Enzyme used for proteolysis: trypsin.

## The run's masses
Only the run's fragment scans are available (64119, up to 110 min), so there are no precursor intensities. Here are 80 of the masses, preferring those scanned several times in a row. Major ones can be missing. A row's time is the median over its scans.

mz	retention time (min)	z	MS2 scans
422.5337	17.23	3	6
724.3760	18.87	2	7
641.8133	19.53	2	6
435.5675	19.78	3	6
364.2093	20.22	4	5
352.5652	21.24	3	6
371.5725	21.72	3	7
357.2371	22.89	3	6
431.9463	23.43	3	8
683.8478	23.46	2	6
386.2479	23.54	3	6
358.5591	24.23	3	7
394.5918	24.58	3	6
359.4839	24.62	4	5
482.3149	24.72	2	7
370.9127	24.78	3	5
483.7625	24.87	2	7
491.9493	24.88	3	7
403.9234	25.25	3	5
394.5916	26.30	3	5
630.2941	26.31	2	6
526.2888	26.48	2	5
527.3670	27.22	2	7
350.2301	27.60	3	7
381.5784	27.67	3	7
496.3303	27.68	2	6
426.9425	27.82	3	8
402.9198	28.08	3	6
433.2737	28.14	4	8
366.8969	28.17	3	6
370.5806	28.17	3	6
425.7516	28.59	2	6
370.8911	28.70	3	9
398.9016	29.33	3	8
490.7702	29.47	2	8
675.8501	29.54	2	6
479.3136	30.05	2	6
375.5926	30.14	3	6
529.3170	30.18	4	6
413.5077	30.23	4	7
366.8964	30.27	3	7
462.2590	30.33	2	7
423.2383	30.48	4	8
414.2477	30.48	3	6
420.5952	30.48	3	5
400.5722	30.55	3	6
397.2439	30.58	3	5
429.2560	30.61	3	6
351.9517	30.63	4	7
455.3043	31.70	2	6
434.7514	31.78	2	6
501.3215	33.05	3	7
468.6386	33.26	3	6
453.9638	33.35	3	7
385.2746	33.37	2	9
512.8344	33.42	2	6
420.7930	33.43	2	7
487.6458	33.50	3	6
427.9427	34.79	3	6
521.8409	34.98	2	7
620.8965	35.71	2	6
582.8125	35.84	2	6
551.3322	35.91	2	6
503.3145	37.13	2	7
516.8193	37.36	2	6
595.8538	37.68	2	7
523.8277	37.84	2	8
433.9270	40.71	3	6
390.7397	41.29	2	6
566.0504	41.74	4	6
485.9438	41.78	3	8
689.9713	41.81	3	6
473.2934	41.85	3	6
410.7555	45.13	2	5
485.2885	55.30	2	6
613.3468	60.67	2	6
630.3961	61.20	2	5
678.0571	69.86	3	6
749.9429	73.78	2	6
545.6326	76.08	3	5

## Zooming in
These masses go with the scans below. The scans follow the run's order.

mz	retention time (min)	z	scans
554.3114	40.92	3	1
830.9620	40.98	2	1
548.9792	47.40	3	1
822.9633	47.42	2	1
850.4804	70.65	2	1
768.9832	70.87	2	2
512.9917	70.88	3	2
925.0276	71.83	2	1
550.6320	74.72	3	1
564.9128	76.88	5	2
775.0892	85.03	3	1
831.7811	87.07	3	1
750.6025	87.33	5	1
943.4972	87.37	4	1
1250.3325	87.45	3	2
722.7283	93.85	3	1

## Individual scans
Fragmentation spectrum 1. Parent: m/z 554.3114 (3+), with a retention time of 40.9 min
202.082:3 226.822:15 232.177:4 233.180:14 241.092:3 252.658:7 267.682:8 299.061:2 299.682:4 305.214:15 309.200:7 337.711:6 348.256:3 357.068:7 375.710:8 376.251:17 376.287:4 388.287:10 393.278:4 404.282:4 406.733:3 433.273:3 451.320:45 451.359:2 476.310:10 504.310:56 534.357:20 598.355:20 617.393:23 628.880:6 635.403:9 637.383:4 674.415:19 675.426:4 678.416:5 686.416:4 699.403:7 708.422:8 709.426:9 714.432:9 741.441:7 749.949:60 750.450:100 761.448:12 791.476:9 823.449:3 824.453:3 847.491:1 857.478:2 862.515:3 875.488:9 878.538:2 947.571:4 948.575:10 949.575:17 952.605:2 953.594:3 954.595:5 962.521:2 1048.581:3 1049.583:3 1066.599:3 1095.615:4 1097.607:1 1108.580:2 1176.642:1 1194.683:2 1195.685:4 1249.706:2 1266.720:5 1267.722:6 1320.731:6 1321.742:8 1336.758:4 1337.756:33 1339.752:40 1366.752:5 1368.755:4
Interpreted peaks: y(2)-CH4SO++ = 267.682; y(2)++ = 299.682; whole tag = 305.214; a(1) = 348.256; b(1) = 376.251; y(1) = 451.320; a(2) = 476.310; b(2) = 504.310; y(2)-CH4SO = 534.357; y(2) = 598.355; b(3) = 617.393; y(3)-CH4SO = 635.403; b(4) = 674.415; y(3) = 699.403; b(5) = 761.448; a(6) = 847.491; b(6)-H2O = 857.478; b(6) = 875.488; b(7) = 962.521
Rank 1: (tmtpro)-AQLGSNSTM(ox)K(tmtpro)
Confidence: 99%

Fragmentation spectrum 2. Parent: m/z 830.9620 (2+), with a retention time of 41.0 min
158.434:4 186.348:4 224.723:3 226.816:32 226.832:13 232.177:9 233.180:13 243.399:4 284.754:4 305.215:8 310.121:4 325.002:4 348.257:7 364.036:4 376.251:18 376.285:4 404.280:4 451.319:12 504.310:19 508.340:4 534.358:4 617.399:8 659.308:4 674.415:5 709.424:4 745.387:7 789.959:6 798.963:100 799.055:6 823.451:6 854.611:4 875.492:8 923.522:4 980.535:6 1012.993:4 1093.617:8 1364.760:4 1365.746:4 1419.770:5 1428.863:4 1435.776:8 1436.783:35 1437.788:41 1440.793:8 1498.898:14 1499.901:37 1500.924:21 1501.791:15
The same neutral mass as scan 1, in a different charge state and at about the same time. Shared peaks include that scan's b(1), b(2), b(3), b(4), b(6) and y(1).
Interpreted peaks: whole tag = 305.215; a(1) = 348.257; b(1) = 376.251; y(1) = 451.319; b(2) = 504.310; y(2)-CH4SO = 534.358; b(3) = 617.399; b(4) = 674.415; p-CH4SO++ = 798.963; b(6) = 875.492; y(7)-CH4SO = 980.535; y(8)-CH4SO = 1093.617
Rank 1: (tmtpro)-AQLGSNSTM(ox)K(tmtpro)
Confidence: 90%

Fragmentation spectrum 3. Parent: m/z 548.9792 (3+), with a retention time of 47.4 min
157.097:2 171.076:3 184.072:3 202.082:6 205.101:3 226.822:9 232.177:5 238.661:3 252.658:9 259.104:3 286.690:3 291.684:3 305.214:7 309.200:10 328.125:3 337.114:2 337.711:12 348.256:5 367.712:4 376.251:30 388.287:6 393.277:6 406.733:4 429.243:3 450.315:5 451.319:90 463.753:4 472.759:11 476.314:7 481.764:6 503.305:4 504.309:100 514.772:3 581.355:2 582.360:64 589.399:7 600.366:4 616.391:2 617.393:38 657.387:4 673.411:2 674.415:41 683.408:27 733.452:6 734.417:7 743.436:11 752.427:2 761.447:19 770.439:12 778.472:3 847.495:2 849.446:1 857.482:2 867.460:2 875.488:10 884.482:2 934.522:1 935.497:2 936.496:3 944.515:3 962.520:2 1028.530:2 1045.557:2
Compared with scan 2, the neutral mass is about 15.99 Da lighter. Recurring here: that scan's b(1), b(2), b(3), b(4), b(6) and y(1).
Interpreted peaks: internal SN-H2O = 184.072; internal SN = 202.082; internal GSN = 259.104; y(2)++ = 291.684; whole tag = 305.214; a(1) = 348.256; b(1) = 376.251; y(1) = 451.319; a(2) = 476.314; b(2) = 504.309; y(7)++ = 514.772; y(2) = 582.360; a(3) = 589.399; b(3)-NH3 = 600.366; b(3) = 617.393; b(4)-NH3 = 657.387; b(4) = 674.415; y(3) = 683.408; a(5) = 733.452; b(5)-H2O = 743.436; y(4)-H2O = 752.427; b(5) = 761.447; y(4) = 770.439; a(6) = 847.495; b(6)-H2O = 857.482; y(5)-NH3 = 867.460; b(6) = 875.488; y(5) = 884.482; a(7) = 934.522; b(7)-H2O = 944.515; b(7) = 962.520; y(7) = 1028.530; b(8)-H2O = 1045.557
Rank 1: (tmtpro)-AQLGSNSTMK(tmtpro)
Confidence: 99%

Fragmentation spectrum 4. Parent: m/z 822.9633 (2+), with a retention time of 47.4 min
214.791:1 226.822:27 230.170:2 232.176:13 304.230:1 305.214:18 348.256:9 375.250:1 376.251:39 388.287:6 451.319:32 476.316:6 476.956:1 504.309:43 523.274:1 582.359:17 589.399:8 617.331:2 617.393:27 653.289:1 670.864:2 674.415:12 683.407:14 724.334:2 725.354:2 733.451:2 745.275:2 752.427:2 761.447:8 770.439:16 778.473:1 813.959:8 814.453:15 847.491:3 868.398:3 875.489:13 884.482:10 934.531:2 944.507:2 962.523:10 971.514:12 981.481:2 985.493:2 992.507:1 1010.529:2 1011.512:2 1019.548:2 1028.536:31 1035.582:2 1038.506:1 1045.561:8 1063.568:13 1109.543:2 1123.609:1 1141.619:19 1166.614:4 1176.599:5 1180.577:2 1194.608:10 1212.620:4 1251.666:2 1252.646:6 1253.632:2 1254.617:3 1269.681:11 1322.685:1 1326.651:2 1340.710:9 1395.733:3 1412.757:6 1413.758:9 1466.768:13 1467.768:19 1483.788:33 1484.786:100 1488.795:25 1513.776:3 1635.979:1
The same neutral mass as scan 3, at another charge and at about the same time. Recurring here: scan 3's b(6), b(7), y(1), y(2), y(3), y(4), y(5) and y(7).
Interpreted peaks: whole tag = 305.214; a(1) = 348.256; b(1) = 376.251; y(1) = 451.319; a(2) = 476.316; b(2) = 504.309; y(2) = 582.359; a(3) = 589.399; b(3) = 617.393; b(4) = 674.415; y(3) = 683.407; a(5) = 733.451; y(4)-H2O = 752.427; b(5) = 761.447; y(4) = 770.439; p-H2O++ = 813.959; p-NH3++ = 814.453; a(6) = 847.491; b(6) = 875.489; y(5) = 884.482; a(7) = 934.531; b(7)-H2O = 944.507; b(7) = 962.523; y(6) = 971.514; y(7)-H2O = 1010.529; y(7)-NH3 = 1011.512; y(7) = 1028.536; b(8)-H2O = 1045.561; b(8) = 1063.568; y(8)-H2O = 1123.609; y(8) = 1141.619; a(9) = 1166.614; b(9)-H2O = 1176.599; b(9) = 1194.608; y(9)-H2O = 1251.666; y(9)-NH3 = 1252.646; y(9) = 1269.681
Rank 1: (tmtpro)-AQLGSNSTMK(tmtpro)
Confidence: 99%

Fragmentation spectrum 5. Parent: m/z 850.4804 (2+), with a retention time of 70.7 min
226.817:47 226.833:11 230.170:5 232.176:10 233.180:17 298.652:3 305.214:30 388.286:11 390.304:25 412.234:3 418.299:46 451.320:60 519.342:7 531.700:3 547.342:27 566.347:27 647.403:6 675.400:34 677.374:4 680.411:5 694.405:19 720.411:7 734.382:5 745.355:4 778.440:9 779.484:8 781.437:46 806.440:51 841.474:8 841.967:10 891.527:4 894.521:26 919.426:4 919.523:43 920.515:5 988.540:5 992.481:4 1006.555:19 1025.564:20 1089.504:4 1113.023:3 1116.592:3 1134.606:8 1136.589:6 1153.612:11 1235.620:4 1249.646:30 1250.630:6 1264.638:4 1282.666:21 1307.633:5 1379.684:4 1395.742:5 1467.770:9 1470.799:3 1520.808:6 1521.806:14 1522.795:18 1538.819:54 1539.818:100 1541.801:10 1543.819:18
Interpreted peaks: whole tag = 305.214; a(1) = 390.304; b(1) = 418.299; y(1) = 451.320; a(2) = 519.342; b(2) = 547.342; y(2) = 566.347; a(3) = 647.403; b(3) = 675.400; y(3)-NH3 = 677.374; y(3) = 694.405; a(4) = 778.440; y(4) = 781.437; b(4) = 806.440; p-H2O++ = 841.474; p-NH3++ = 841.967; a(5) = 891.527; y(5) = 894.521; b(5) = 919.523; b(6)-H2O = 988.540; b(6) = 1006.555; y(6) = 1025.564; b(7) = 1134.606; y(7)-NH3 = 1136.589; y(7) = 1153.612; b(8) = 1249.646; y(8) = 1282.666
Rank 1: (tmtpro)-IEQMLSQDK(tmtpro)
Confidence: 99%

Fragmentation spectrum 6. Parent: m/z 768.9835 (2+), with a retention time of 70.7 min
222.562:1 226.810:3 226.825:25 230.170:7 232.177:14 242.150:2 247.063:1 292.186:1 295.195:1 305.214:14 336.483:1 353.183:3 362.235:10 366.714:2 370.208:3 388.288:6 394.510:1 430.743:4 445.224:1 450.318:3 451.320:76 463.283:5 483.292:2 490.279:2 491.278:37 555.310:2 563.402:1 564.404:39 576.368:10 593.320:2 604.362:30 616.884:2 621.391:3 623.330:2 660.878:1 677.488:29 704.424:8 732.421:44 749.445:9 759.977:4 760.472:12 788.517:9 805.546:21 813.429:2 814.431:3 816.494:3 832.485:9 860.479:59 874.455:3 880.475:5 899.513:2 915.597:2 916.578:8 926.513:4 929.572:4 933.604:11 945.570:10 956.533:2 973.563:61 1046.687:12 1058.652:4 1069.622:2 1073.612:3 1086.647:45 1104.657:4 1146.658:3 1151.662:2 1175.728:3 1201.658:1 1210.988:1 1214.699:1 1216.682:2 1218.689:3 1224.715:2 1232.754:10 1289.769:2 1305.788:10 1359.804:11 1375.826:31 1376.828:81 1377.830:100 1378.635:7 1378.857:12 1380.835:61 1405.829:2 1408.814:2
Interpreted peaks: internal LQ = 242.150; whole tag = 305.214; b(1) = 362.235; internal LQQ = 370.208; y(1) = 451.320; a(2) = 463.283; internal LQQL = 483.292; b(2) = 491.278; y(2) = 564.404; a(3) = 576.368; b(3) = 604.362; y(3) = 677.488; a(4) = 704.424; b(4) = 732.421; p-H2O++ = 759.977; p-NH3++ = 760.472; y(4)-NH3 = 788.517; y(4) = 805.546; a(5) = 832.485; b(5) = 860.479; y(5)-NH3 = 916.578; y(5) = 933.604; a(6) = 945.570; b(6)-NH3 = 956.533; b(6) = 973.563; y(6) = 1046.687; a(7) = 1058.652; b(7)-NH3 = 1069.622; b(7) = 1086.647; y(7) = 1175.728
Rank 1: (tmtpro)-GELQQLIK(tmtpro)
Confidence: 99%

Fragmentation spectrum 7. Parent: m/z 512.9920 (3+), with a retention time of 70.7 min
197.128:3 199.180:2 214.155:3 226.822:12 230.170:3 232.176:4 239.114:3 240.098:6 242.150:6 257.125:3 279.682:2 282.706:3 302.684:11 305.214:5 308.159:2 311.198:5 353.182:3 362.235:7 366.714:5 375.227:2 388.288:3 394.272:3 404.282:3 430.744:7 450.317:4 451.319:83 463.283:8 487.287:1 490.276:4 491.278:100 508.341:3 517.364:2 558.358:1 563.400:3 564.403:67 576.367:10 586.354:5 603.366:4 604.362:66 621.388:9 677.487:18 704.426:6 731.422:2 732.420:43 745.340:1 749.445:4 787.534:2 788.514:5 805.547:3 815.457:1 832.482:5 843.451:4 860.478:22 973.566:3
The same neutral mass as scan 6, in a different charge state and at about the same time. Recurring here: scan 6's b(3), b(4), b(5), b(6), y(1), y(2), y(3) and y(4).
Interpreted peaks: internal LQ-CO = 214.155; internal LQ = 242.150; internal QQ = 257.125; y(2)++ = 282.706; whole tag = 305.214; b(1) = 362.235; y(1) = 451.319; a(2) = 463.283; b(2) = 491.278; y(2) = 564.403; a(3) = 576.367; b(3)-H2O = 586.354; b(3) = 604.362; y(3) = 677.487; a(4) = 704.426; b(4) = 732.420; y(4)-H2O = 787.534; y(4)-NH3 = 788.514; y(4) = 805.547; a(5) = 832.482; b(5)-NH3 = 843.451; b(5) = 860.478; b(6) = 973.566
Rank 1: (tmtpro)-GELQQLIK(tmtpro)
Confidence: 99%

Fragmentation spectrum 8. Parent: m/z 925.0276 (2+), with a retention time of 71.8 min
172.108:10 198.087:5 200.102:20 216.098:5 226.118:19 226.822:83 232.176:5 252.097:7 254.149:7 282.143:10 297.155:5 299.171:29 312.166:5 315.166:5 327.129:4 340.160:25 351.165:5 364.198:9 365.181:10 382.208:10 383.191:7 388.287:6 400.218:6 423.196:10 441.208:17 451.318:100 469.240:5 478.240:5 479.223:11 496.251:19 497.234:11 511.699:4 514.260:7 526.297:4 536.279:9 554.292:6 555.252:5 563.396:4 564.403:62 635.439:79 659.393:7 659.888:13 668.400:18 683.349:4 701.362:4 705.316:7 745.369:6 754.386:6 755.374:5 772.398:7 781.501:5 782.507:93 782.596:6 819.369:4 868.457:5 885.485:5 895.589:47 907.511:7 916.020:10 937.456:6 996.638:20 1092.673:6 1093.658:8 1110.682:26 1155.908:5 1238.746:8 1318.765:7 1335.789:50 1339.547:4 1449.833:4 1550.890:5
Interpreted peaks: a(2) = 172.108; internal TN-H2O = 198.087; b(2) = 200.102; internal TN = 216.098; internal PQ = 226.118; b(3)-NH3 = 282.143; internal VTN-H2O = 297.155; b(3) = 299.171; internal VTN = 315.166; internal NPQ = 340.160; b(4)-H2O = 382.208; b(4)-NH3 = 383.191; b(4) = 400.218; internal TNPQ = 441.208; y(1) = 451.318; b(5)-H2O = 496.251; b(5)-NH3 = 497.234; b(5) = 514.260; internal PQNTL = 554.292; y(2) = 564.403; y(3) = 635.439; y(9)-H2O++ = 659.393; y(9)-NH3++ = 659.888; y(9)++ = 668.400; internal PQNTLF = 701.362; y(4) = 782.507; y(5) = 895.589; p-H2O++ = 916.020; y(6) = 996.638; y(7)-H2O = 1092.673; y(7)-NH3 = 1093.658; y(7) = 1110.682; y(8) = 1238.746; y(9)-NH3 = 1318.765; y(9) = 1335.789; y(10) = 1449.833; y(11) = 1550.890
Rank 1: QAVTNPQNTLFAIK(tmtpro)
Confidence: 99%

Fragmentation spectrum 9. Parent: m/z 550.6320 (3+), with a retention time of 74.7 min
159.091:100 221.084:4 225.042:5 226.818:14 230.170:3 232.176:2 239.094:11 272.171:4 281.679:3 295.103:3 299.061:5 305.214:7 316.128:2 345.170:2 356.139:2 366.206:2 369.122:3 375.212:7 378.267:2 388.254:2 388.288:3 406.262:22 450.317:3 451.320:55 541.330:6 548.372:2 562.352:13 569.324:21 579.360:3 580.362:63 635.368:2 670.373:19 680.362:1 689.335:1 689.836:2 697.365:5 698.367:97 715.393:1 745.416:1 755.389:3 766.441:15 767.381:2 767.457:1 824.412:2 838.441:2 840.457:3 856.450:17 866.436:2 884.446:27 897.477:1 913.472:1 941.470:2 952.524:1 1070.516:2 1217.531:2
Interpreted peaks: Imm-W = 159.091; y(2)-H2O++ = 281.679; whole tag = 305.214; internal EW = 316.128; y(3)-NH3++ = 375.212; a(1) = 378.267; b(1) = 406.262; y(1) = 451.320; a(2) = 541.330; y(2)-H2O = 562.352; b(2) = 569.324; y(2) = 580.362; a(3) = 670.373; b(3)-H2O = 680.362; b(3) = 698.367; y(3) = 766.441; a(4) = 856.450; b(4)-H2O = 866.436; b(4) = 884.446; y(4) = 952.524; b(5) = 1070.516
Rank 1: (tmtpro)-TYEWWEK(tmtpro)
Confidence: 99%

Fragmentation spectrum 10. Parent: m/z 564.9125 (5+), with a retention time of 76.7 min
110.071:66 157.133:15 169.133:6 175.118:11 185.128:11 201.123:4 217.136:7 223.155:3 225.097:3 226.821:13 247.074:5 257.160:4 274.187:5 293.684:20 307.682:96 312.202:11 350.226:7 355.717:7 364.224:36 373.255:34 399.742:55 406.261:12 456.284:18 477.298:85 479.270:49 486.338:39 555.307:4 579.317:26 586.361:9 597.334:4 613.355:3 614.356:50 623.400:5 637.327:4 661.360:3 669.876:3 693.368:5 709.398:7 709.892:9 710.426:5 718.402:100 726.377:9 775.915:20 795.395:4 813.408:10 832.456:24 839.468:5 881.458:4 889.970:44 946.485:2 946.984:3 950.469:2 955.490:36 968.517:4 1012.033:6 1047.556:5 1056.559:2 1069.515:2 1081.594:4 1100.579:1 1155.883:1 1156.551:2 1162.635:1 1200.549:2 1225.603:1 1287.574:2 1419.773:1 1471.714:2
Interpreted peaks: Imm-H = 110.071; internal IA-CO = 157.133; y(1) = 175.118; internal IA = 185.128; internal SH = 225.097; internal MD = 247.074; y(2)-NH3 = 257.160; y(2) = 274.187; b(3)++ = 307.682; y(5)++ = 312.202; y(6)++ = 355.717; b(4)++ = 364.224; y(3) = 373.255; b(5)++ = 399.742; b(1) = 406.261; b(6)++ = 456.284; b(2) = 477.298; y(12)+++ = 479.270; y(4) = 486.338; y(14)+++ = 555.307; b(8)++ = 579.317; a(3) = 586.361; internal PTRLE = 597.334; b(3) = 614.356; y(5) = 623.400; y(16)+++ = 637.327; b(15)+++ = 661.360; y(11)++ = 669.876; b(10)++ = 693.368; y(12)-H2O++ = 709.398; y(12)-NH3++ = 709.892; y(6) = 710.426; y(12)++ = 718.402; internal PTRLEE = 726.377; y(13)++ = 775.915; y(14)++ = 832.456; y(7) = 839.468; y(15)-NH3++ = 881.458; y(15)++ = 889.970; y(16)-H2O++ = 946.485; y(16)-NH3++ = 946.984; y(16)++ = 955.490; y(8) = 968.517; y(17)++ = 1012.033; y(18)++ = 1047.556; y(9) = 1081.594
Rank 1: (tmtpro)-TAHIALMDIDPTRLEESHIVVR
Confidence: 99%

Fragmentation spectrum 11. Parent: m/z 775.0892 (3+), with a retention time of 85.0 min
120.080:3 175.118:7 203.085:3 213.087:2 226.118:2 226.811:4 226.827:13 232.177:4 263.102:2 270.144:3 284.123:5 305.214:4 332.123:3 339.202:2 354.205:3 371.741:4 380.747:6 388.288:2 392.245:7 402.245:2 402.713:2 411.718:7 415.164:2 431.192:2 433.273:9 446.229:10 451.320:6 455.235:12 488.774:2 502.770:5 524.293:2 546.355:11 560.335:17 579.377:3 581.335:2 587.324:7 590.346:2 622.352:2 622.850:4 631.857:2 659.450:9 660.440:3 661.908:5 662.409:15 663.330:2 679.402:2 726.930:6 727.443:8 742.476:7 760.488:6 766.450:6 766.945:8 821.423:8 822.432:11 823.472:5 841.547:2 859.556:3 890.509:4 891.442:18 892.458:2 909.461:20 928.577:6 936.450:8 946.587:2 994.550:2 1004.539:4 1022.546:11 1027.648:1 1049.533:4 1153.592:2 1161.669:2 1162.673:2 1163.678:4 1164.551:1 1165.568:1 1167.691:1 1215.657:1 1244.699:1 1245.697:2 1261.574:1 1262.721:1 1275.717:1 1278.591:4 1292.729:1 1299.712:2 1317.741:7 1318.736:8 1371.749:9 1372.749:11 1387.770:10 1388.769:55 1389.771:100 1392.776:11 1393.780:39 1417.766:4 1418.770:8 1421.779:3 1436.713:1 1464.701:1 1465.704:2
Interpreted peaks: Imm-F = 120.080; y(1) = 175.118; whole tag = 305.214; y(4) = 402.245; b(1) = 433.273; b(2) = 546.355; y(6) = 587.324; b(4)-H2O = 742.476; b(4) = 760.488; y(8) = 821.423; b(5)-H2O = 841.547; b(5) = 859.556; b(6)-H2O = 928.577; y(9) = 936.450; b(6) = 946.587; b(7)-H2O = 1027.648; y(10) = 1049.533; y(11) = 1164.551; y(12)-NH3 = 1261.574; y(12) = 1278.591; y(14) = 1464.701; y(14) isotope = 1465.704
Rank 1: (tmtpro)-QIITVSVNDLDSFGQGVAR
Confidence: 90%

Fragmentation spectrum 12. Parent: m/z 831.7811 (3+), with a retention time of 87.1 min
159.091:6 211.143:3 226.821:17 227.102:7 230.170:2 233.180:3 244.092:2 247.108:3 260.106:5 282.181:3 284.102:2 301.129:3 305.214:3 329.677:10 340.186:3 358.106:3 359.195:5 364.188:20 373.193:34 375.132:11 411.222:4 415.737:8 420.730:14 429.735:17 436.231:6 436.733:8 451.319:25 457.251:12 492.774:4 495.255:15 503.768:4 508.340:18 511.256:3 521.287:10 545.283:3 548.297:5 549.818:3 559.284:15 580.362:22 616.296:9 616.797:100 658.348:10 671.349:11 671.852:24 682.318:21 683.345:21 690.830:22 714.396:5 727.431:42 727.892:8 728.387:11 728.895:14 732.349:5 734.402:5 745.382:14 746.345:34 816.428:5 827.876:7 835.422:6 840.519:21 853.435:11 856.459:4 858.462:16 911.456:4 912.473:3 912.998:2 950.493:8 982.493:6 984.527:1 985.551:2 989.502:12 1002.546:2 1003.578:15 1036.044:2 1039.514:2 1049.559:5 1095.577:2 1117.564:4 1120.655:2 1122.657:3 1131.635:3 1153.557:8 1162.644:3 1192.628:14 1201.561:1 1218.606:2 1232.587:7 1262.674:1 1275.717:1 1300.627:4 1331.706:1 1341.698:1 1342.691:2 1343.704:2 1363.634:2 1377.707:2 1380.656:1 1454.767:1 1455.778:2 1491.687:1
Interpreted peaks: whole tag = 305.214; y(9)-H2O++ = 492.774; y(4) = 545.283; y(10)++ = 559.284; y(6) = 745.382; y(7) = 816.428; b(6) = 950.493; y(9)-H2O = 984.527; y(9) = 1002.546; b(7) = 1049.559; y(10) = 1117.564; b(8) = 1162.644; y(11)-NH3 = 1201.561; y(11) = 1218.606; b(9) = 1275.717; y(12) = 1331.706
Rank 1: (tmtpro)-IQGMTDVILTDSVALSNQQR
Confidence: 90%
Probable co-eluting peptide: (tmtpro)-TDHSIMQDMQYIFEK(tmtpro), charge 3, m/z 832.09; its peaks: y(1) = 451.319; b(2) = 521.287; y(2) = 580.362; b(3) = 658.348; y(3) = 727.431; y(4) = 840.519; b(5) = 858.462; b(6) = 989.502; y(5) = 1003.578; y(6) = 1131.635; b(8) = 1232.587; y(7) = 1262.674; b(9) = 1363.634; y(8) = 1377.707; b(10) = 1491.687

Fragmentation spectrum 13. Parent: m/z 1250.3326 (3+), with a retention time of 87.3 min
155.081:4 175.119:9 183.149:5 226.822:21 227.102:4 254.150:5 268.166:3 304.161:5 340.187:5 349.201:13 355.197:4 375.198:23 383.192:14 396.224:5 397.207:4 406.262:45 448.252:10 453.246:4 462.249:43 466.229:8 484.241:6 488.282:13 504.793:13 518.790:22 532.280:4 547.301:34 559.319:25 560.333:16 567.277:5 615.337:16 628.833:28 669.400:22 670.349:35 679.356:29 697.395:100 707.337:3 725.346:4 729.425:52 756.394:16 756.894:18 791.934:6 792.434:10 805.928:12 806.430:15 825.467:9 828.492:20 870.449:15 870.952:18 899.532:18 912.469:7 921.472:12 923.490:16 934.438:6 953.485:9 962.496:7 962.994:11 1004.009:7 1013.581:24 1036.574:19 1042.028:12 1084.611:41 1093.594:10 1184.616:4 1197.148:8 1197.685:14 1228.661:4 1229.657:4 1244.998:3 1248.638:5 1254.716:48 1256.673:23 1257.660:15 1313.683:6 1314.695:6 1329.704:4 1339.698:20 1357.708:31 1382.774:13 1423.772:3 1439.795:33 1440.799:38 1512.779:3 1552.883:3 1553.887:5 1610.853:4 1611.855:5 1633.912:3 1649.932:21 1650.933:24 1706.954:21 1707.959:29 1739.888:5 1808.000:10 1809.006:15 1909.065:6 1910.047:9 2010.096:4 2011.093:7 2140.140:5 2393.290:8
Interpreted peaks: internal PG = 155.081; y(1) = 175.119; internal PE = 227.102; internal PGV = 254.150; internal GPL = 268.166; y(2) = 304.161; internal PEI = 340.187; b(4)++ = 349.201; internal TPGV = 355.197; y(3) = 375.198; internal PGVE = 383.192; internal PLGQ = 396.224; internal PEIG = 397.207; b(1) = 406.262; b(6)-H2O++ = 453.246; b(6)++ = 462.249; internal PGVET = 484.241; y(4) = 488.282; b(7)++ = 518.790; b(8)++ = 547.301; y(5) = 559.319; b(3) = 560.333; b(9)++ = 628.833; a(4) = 669.400; b(10)-H2O++ = 670.349; b(10)++ = 679.356; b(4) = 697.395; y(7) = 729.425; b(12)++ = 756.394; b(12)++ isotope = 756.894; b(13)++ = 805.928; b(13)++ isotope = 806.430; y(17)++ = 825.467; y(8) = 828.492; b(14)++ = 870.449; b(14)++ isotope = 870.952; y(9) = 899.532; b(6) = 923.490; b(16)-H2O++ = 962.496; b(16)-H2O++ isotope = 962.994; y(10) = 1013.581; b(7) = 1036.574; y(11) = 1084.611; b(8) = 1093.594; y(12) = 1197.685; y(13) = 1254.716; a(10) = 1329.704; b(10)-H2O = 1339.698; b(10) = 1357.708; y(14) = 1382.774; y(15) = 1439.795; y(15) isotope = 1440.799; y(16) = 1552.883; y(16) isotope = 1553.887; b(13) = 1610.853; b(13) isotope = 1611.855; y(17) = 1649.932; y(17) isotope = 1650.933; y(18) = 1706.954; y(18) isotope = 1707.959; b(14) = 1739.888; y(19) = 1808.000; y(19) isotope = 1809.006; y(20) = 1909.065; y(21) = 2010.096; y(21) isotope = 2011.093
Rank 1: (tmtpro)-TPGHPEIGYTPGVETTTGPLGQGLANAVGLAIAER
Confidence: 99%

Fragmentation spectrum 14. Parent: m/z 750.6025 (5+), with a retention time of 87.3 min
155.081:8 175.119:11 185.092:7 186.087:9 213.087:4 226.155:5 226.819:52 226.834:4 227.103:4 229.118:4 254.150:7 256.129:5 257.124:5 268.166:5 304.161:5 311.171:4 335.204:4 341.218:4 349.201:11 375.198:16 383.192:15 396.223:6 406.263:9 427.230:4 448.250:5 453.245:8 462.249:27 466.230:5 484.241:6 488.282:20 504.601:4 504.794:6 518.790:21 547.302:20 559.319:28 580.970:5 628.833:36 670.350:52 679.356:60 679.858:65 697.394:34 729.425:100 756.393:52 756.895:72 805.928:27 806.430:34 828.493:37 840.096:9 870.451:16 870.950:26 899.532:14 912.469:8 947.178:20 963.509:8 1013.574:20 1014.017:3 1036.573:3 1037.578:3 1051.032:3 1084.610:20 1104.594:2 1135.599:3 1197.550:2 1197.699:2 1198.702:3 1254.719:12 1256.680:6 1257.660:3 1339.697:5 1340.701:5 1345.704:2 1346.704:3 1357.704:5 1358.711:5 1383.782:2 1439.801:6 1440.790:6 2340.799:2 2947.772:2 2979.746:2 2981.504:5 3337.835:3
Same neutral mass as scan 13, in a different charge state and at about the same time. Shared peaks include scan 13's y(7), y(8), y(9), y(10), y(11), y(12), y(13) and y(15).
Interpreted peaks: internal PG = 155.081; y(1) = 175.119; internal GQ = 186.087; internal PE = 227.103; internal VE = 229.118; internal PGV = 254.150; internal TPG = 256.129; internal ANA = 257.124; internal GPL = 268.166; y(2) = 304.161; internal AVGL = 341.218; b(4)++ = 349.201; y(3) = 375.198; internal PGVE = 383.192; internal PLGQ = 396.223; b(1) = 406.263; b(6)-H2O++ = 453.245; b(6)++ = 462.249; internal PGVET = 484.241; y(4) = 488.282; b(7)++ = 518.790; b(8)++ = 547.302; y(5) = 559.319; b(9)++ = 628.833; b(10)-H2O++ = 670.350; b(10)++ = 679.356; b(10)++ isotope = 679.858; b(4) = 697.394; y(7) = 729.425; b(12)++ = 756.393; b(12)++ isotope = 756.895; b(13)++ = 805.928; b(13)++ isotope = 806.430; y(8) = 828.493; b(14)++ = 870.451; b(14)++ isotope = 870.950; y(9) = 899.532; y(10) = 1013.574; b(7) = 1036.573; b(7) isotope = 1037.578; y(11) = 1084.610; y(12) = 1197.699; y(12) isotope = 1198.702; y(13) = 1254.719; b(10)-H2O = 1339.697; b(10)-H2O isotope = 1340.701; b(10) = 1357.704; b(10) isotope = 1358.711; y(15) = 1439.801
Rank 1: (tmtpro)-TPGHPEIGYTPGVETTTGPLGQGLANAVGLAIAER
Confidence: 99%

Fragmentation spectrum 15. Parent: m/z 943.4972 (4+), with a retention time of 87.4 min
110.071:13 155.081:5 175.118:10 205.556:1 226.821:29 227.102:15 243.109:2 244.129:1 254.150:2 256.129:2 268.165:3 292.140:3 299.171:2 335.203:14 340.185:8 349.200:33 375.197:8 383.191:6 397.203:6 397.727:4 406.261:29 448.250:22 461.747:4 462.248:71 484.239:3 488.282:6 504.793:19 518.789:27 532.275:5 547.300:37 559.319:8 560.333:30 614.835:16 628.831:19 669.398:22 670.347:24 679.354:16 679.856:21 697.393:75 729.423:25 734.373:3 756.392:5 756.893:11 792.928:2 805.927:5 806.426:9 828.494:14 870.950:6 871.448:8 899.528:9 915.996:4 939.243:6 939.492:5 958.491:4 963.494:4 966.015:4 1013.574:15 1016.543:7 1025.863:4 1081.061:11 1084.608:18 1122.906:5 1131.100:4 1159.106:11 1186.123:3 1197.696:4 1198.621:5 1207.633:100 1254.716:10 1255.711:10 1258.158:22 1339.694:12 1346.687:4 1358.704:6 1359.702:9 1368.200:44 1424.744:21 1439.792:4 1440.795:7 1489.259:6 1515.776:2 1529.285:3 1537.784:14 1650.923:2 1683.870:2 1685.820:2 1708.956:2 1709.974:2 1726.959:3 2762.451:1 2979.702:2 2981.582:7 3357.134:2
Interpreted peaks: nothing assigned
Rank 1: none found

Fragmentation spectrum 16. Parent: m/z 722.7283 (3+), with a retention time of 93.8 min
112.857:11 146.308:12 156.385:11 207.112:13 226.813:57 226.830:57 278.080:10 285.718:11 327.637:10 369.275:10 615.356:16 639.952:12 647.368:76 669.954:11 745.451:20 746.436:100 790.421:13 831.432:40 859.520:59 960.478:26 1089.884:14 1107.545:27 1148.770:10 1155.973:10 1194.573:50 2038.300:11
Interpreted peaks: y(5) = 615.356; b(4) = 647.368; b(5) = 746.436; y(7) = 831.432; b(6) = 859.520; y(8) = 960.478; y(9) = 1107.545; y(10) = 1194.573
Rank 1: (tmtpro)-GLGDVLISFESEVNNIR
Confidence: 99%

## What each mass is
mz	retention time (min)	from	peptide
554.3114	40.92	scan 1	(tmtpro)-AQLGSNSTM(ox)K(tmtpro)
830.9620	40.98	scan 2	(tmtpro)-AQLGSNSTM(ox)K(tmtpro)
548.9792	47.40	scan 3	(tmtpro)-AQLGSNSTMK(tmtpro)
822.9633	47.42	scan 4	(tmtpro)-AQLGSNSTMK(tmtpro)
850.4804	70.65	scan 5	(tmtpro)-IEQMLSQDK(tmtpro)
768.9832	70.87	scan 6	(tmtpro)-GELQQLIK(tmtpro)
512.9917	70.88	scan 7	(tmtpro)-GELQQLIK(tmtpro)
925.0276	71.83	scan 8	QAVTNPQNTLFAIK(tmtpro)
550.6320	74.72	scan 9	(tmtpro)-TYEWWEK(tmtpro)
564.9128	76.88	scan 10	(tmtpro)-TAHIALMDIDPTRLEESHIVVR
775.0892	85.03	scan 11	(tmtpro)-QIITVSVNDLDSFGQGVAR
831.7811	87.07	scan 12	(tmtpro)-IQGMTDVILTDSVALSNQQR
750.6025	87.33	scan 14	(tmtpro)-TPGHPEIGYTPGVETTTGPLGQGLANAVGLAIAER
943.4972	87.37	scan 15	unassigned
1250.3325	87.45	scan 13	(tmtpro)-TPGHPEIGYTPGVETTTGPLGQGLANAVGLAIAER
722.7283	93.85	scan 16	(tmtpro)-GLGDVLISFESEVNNIR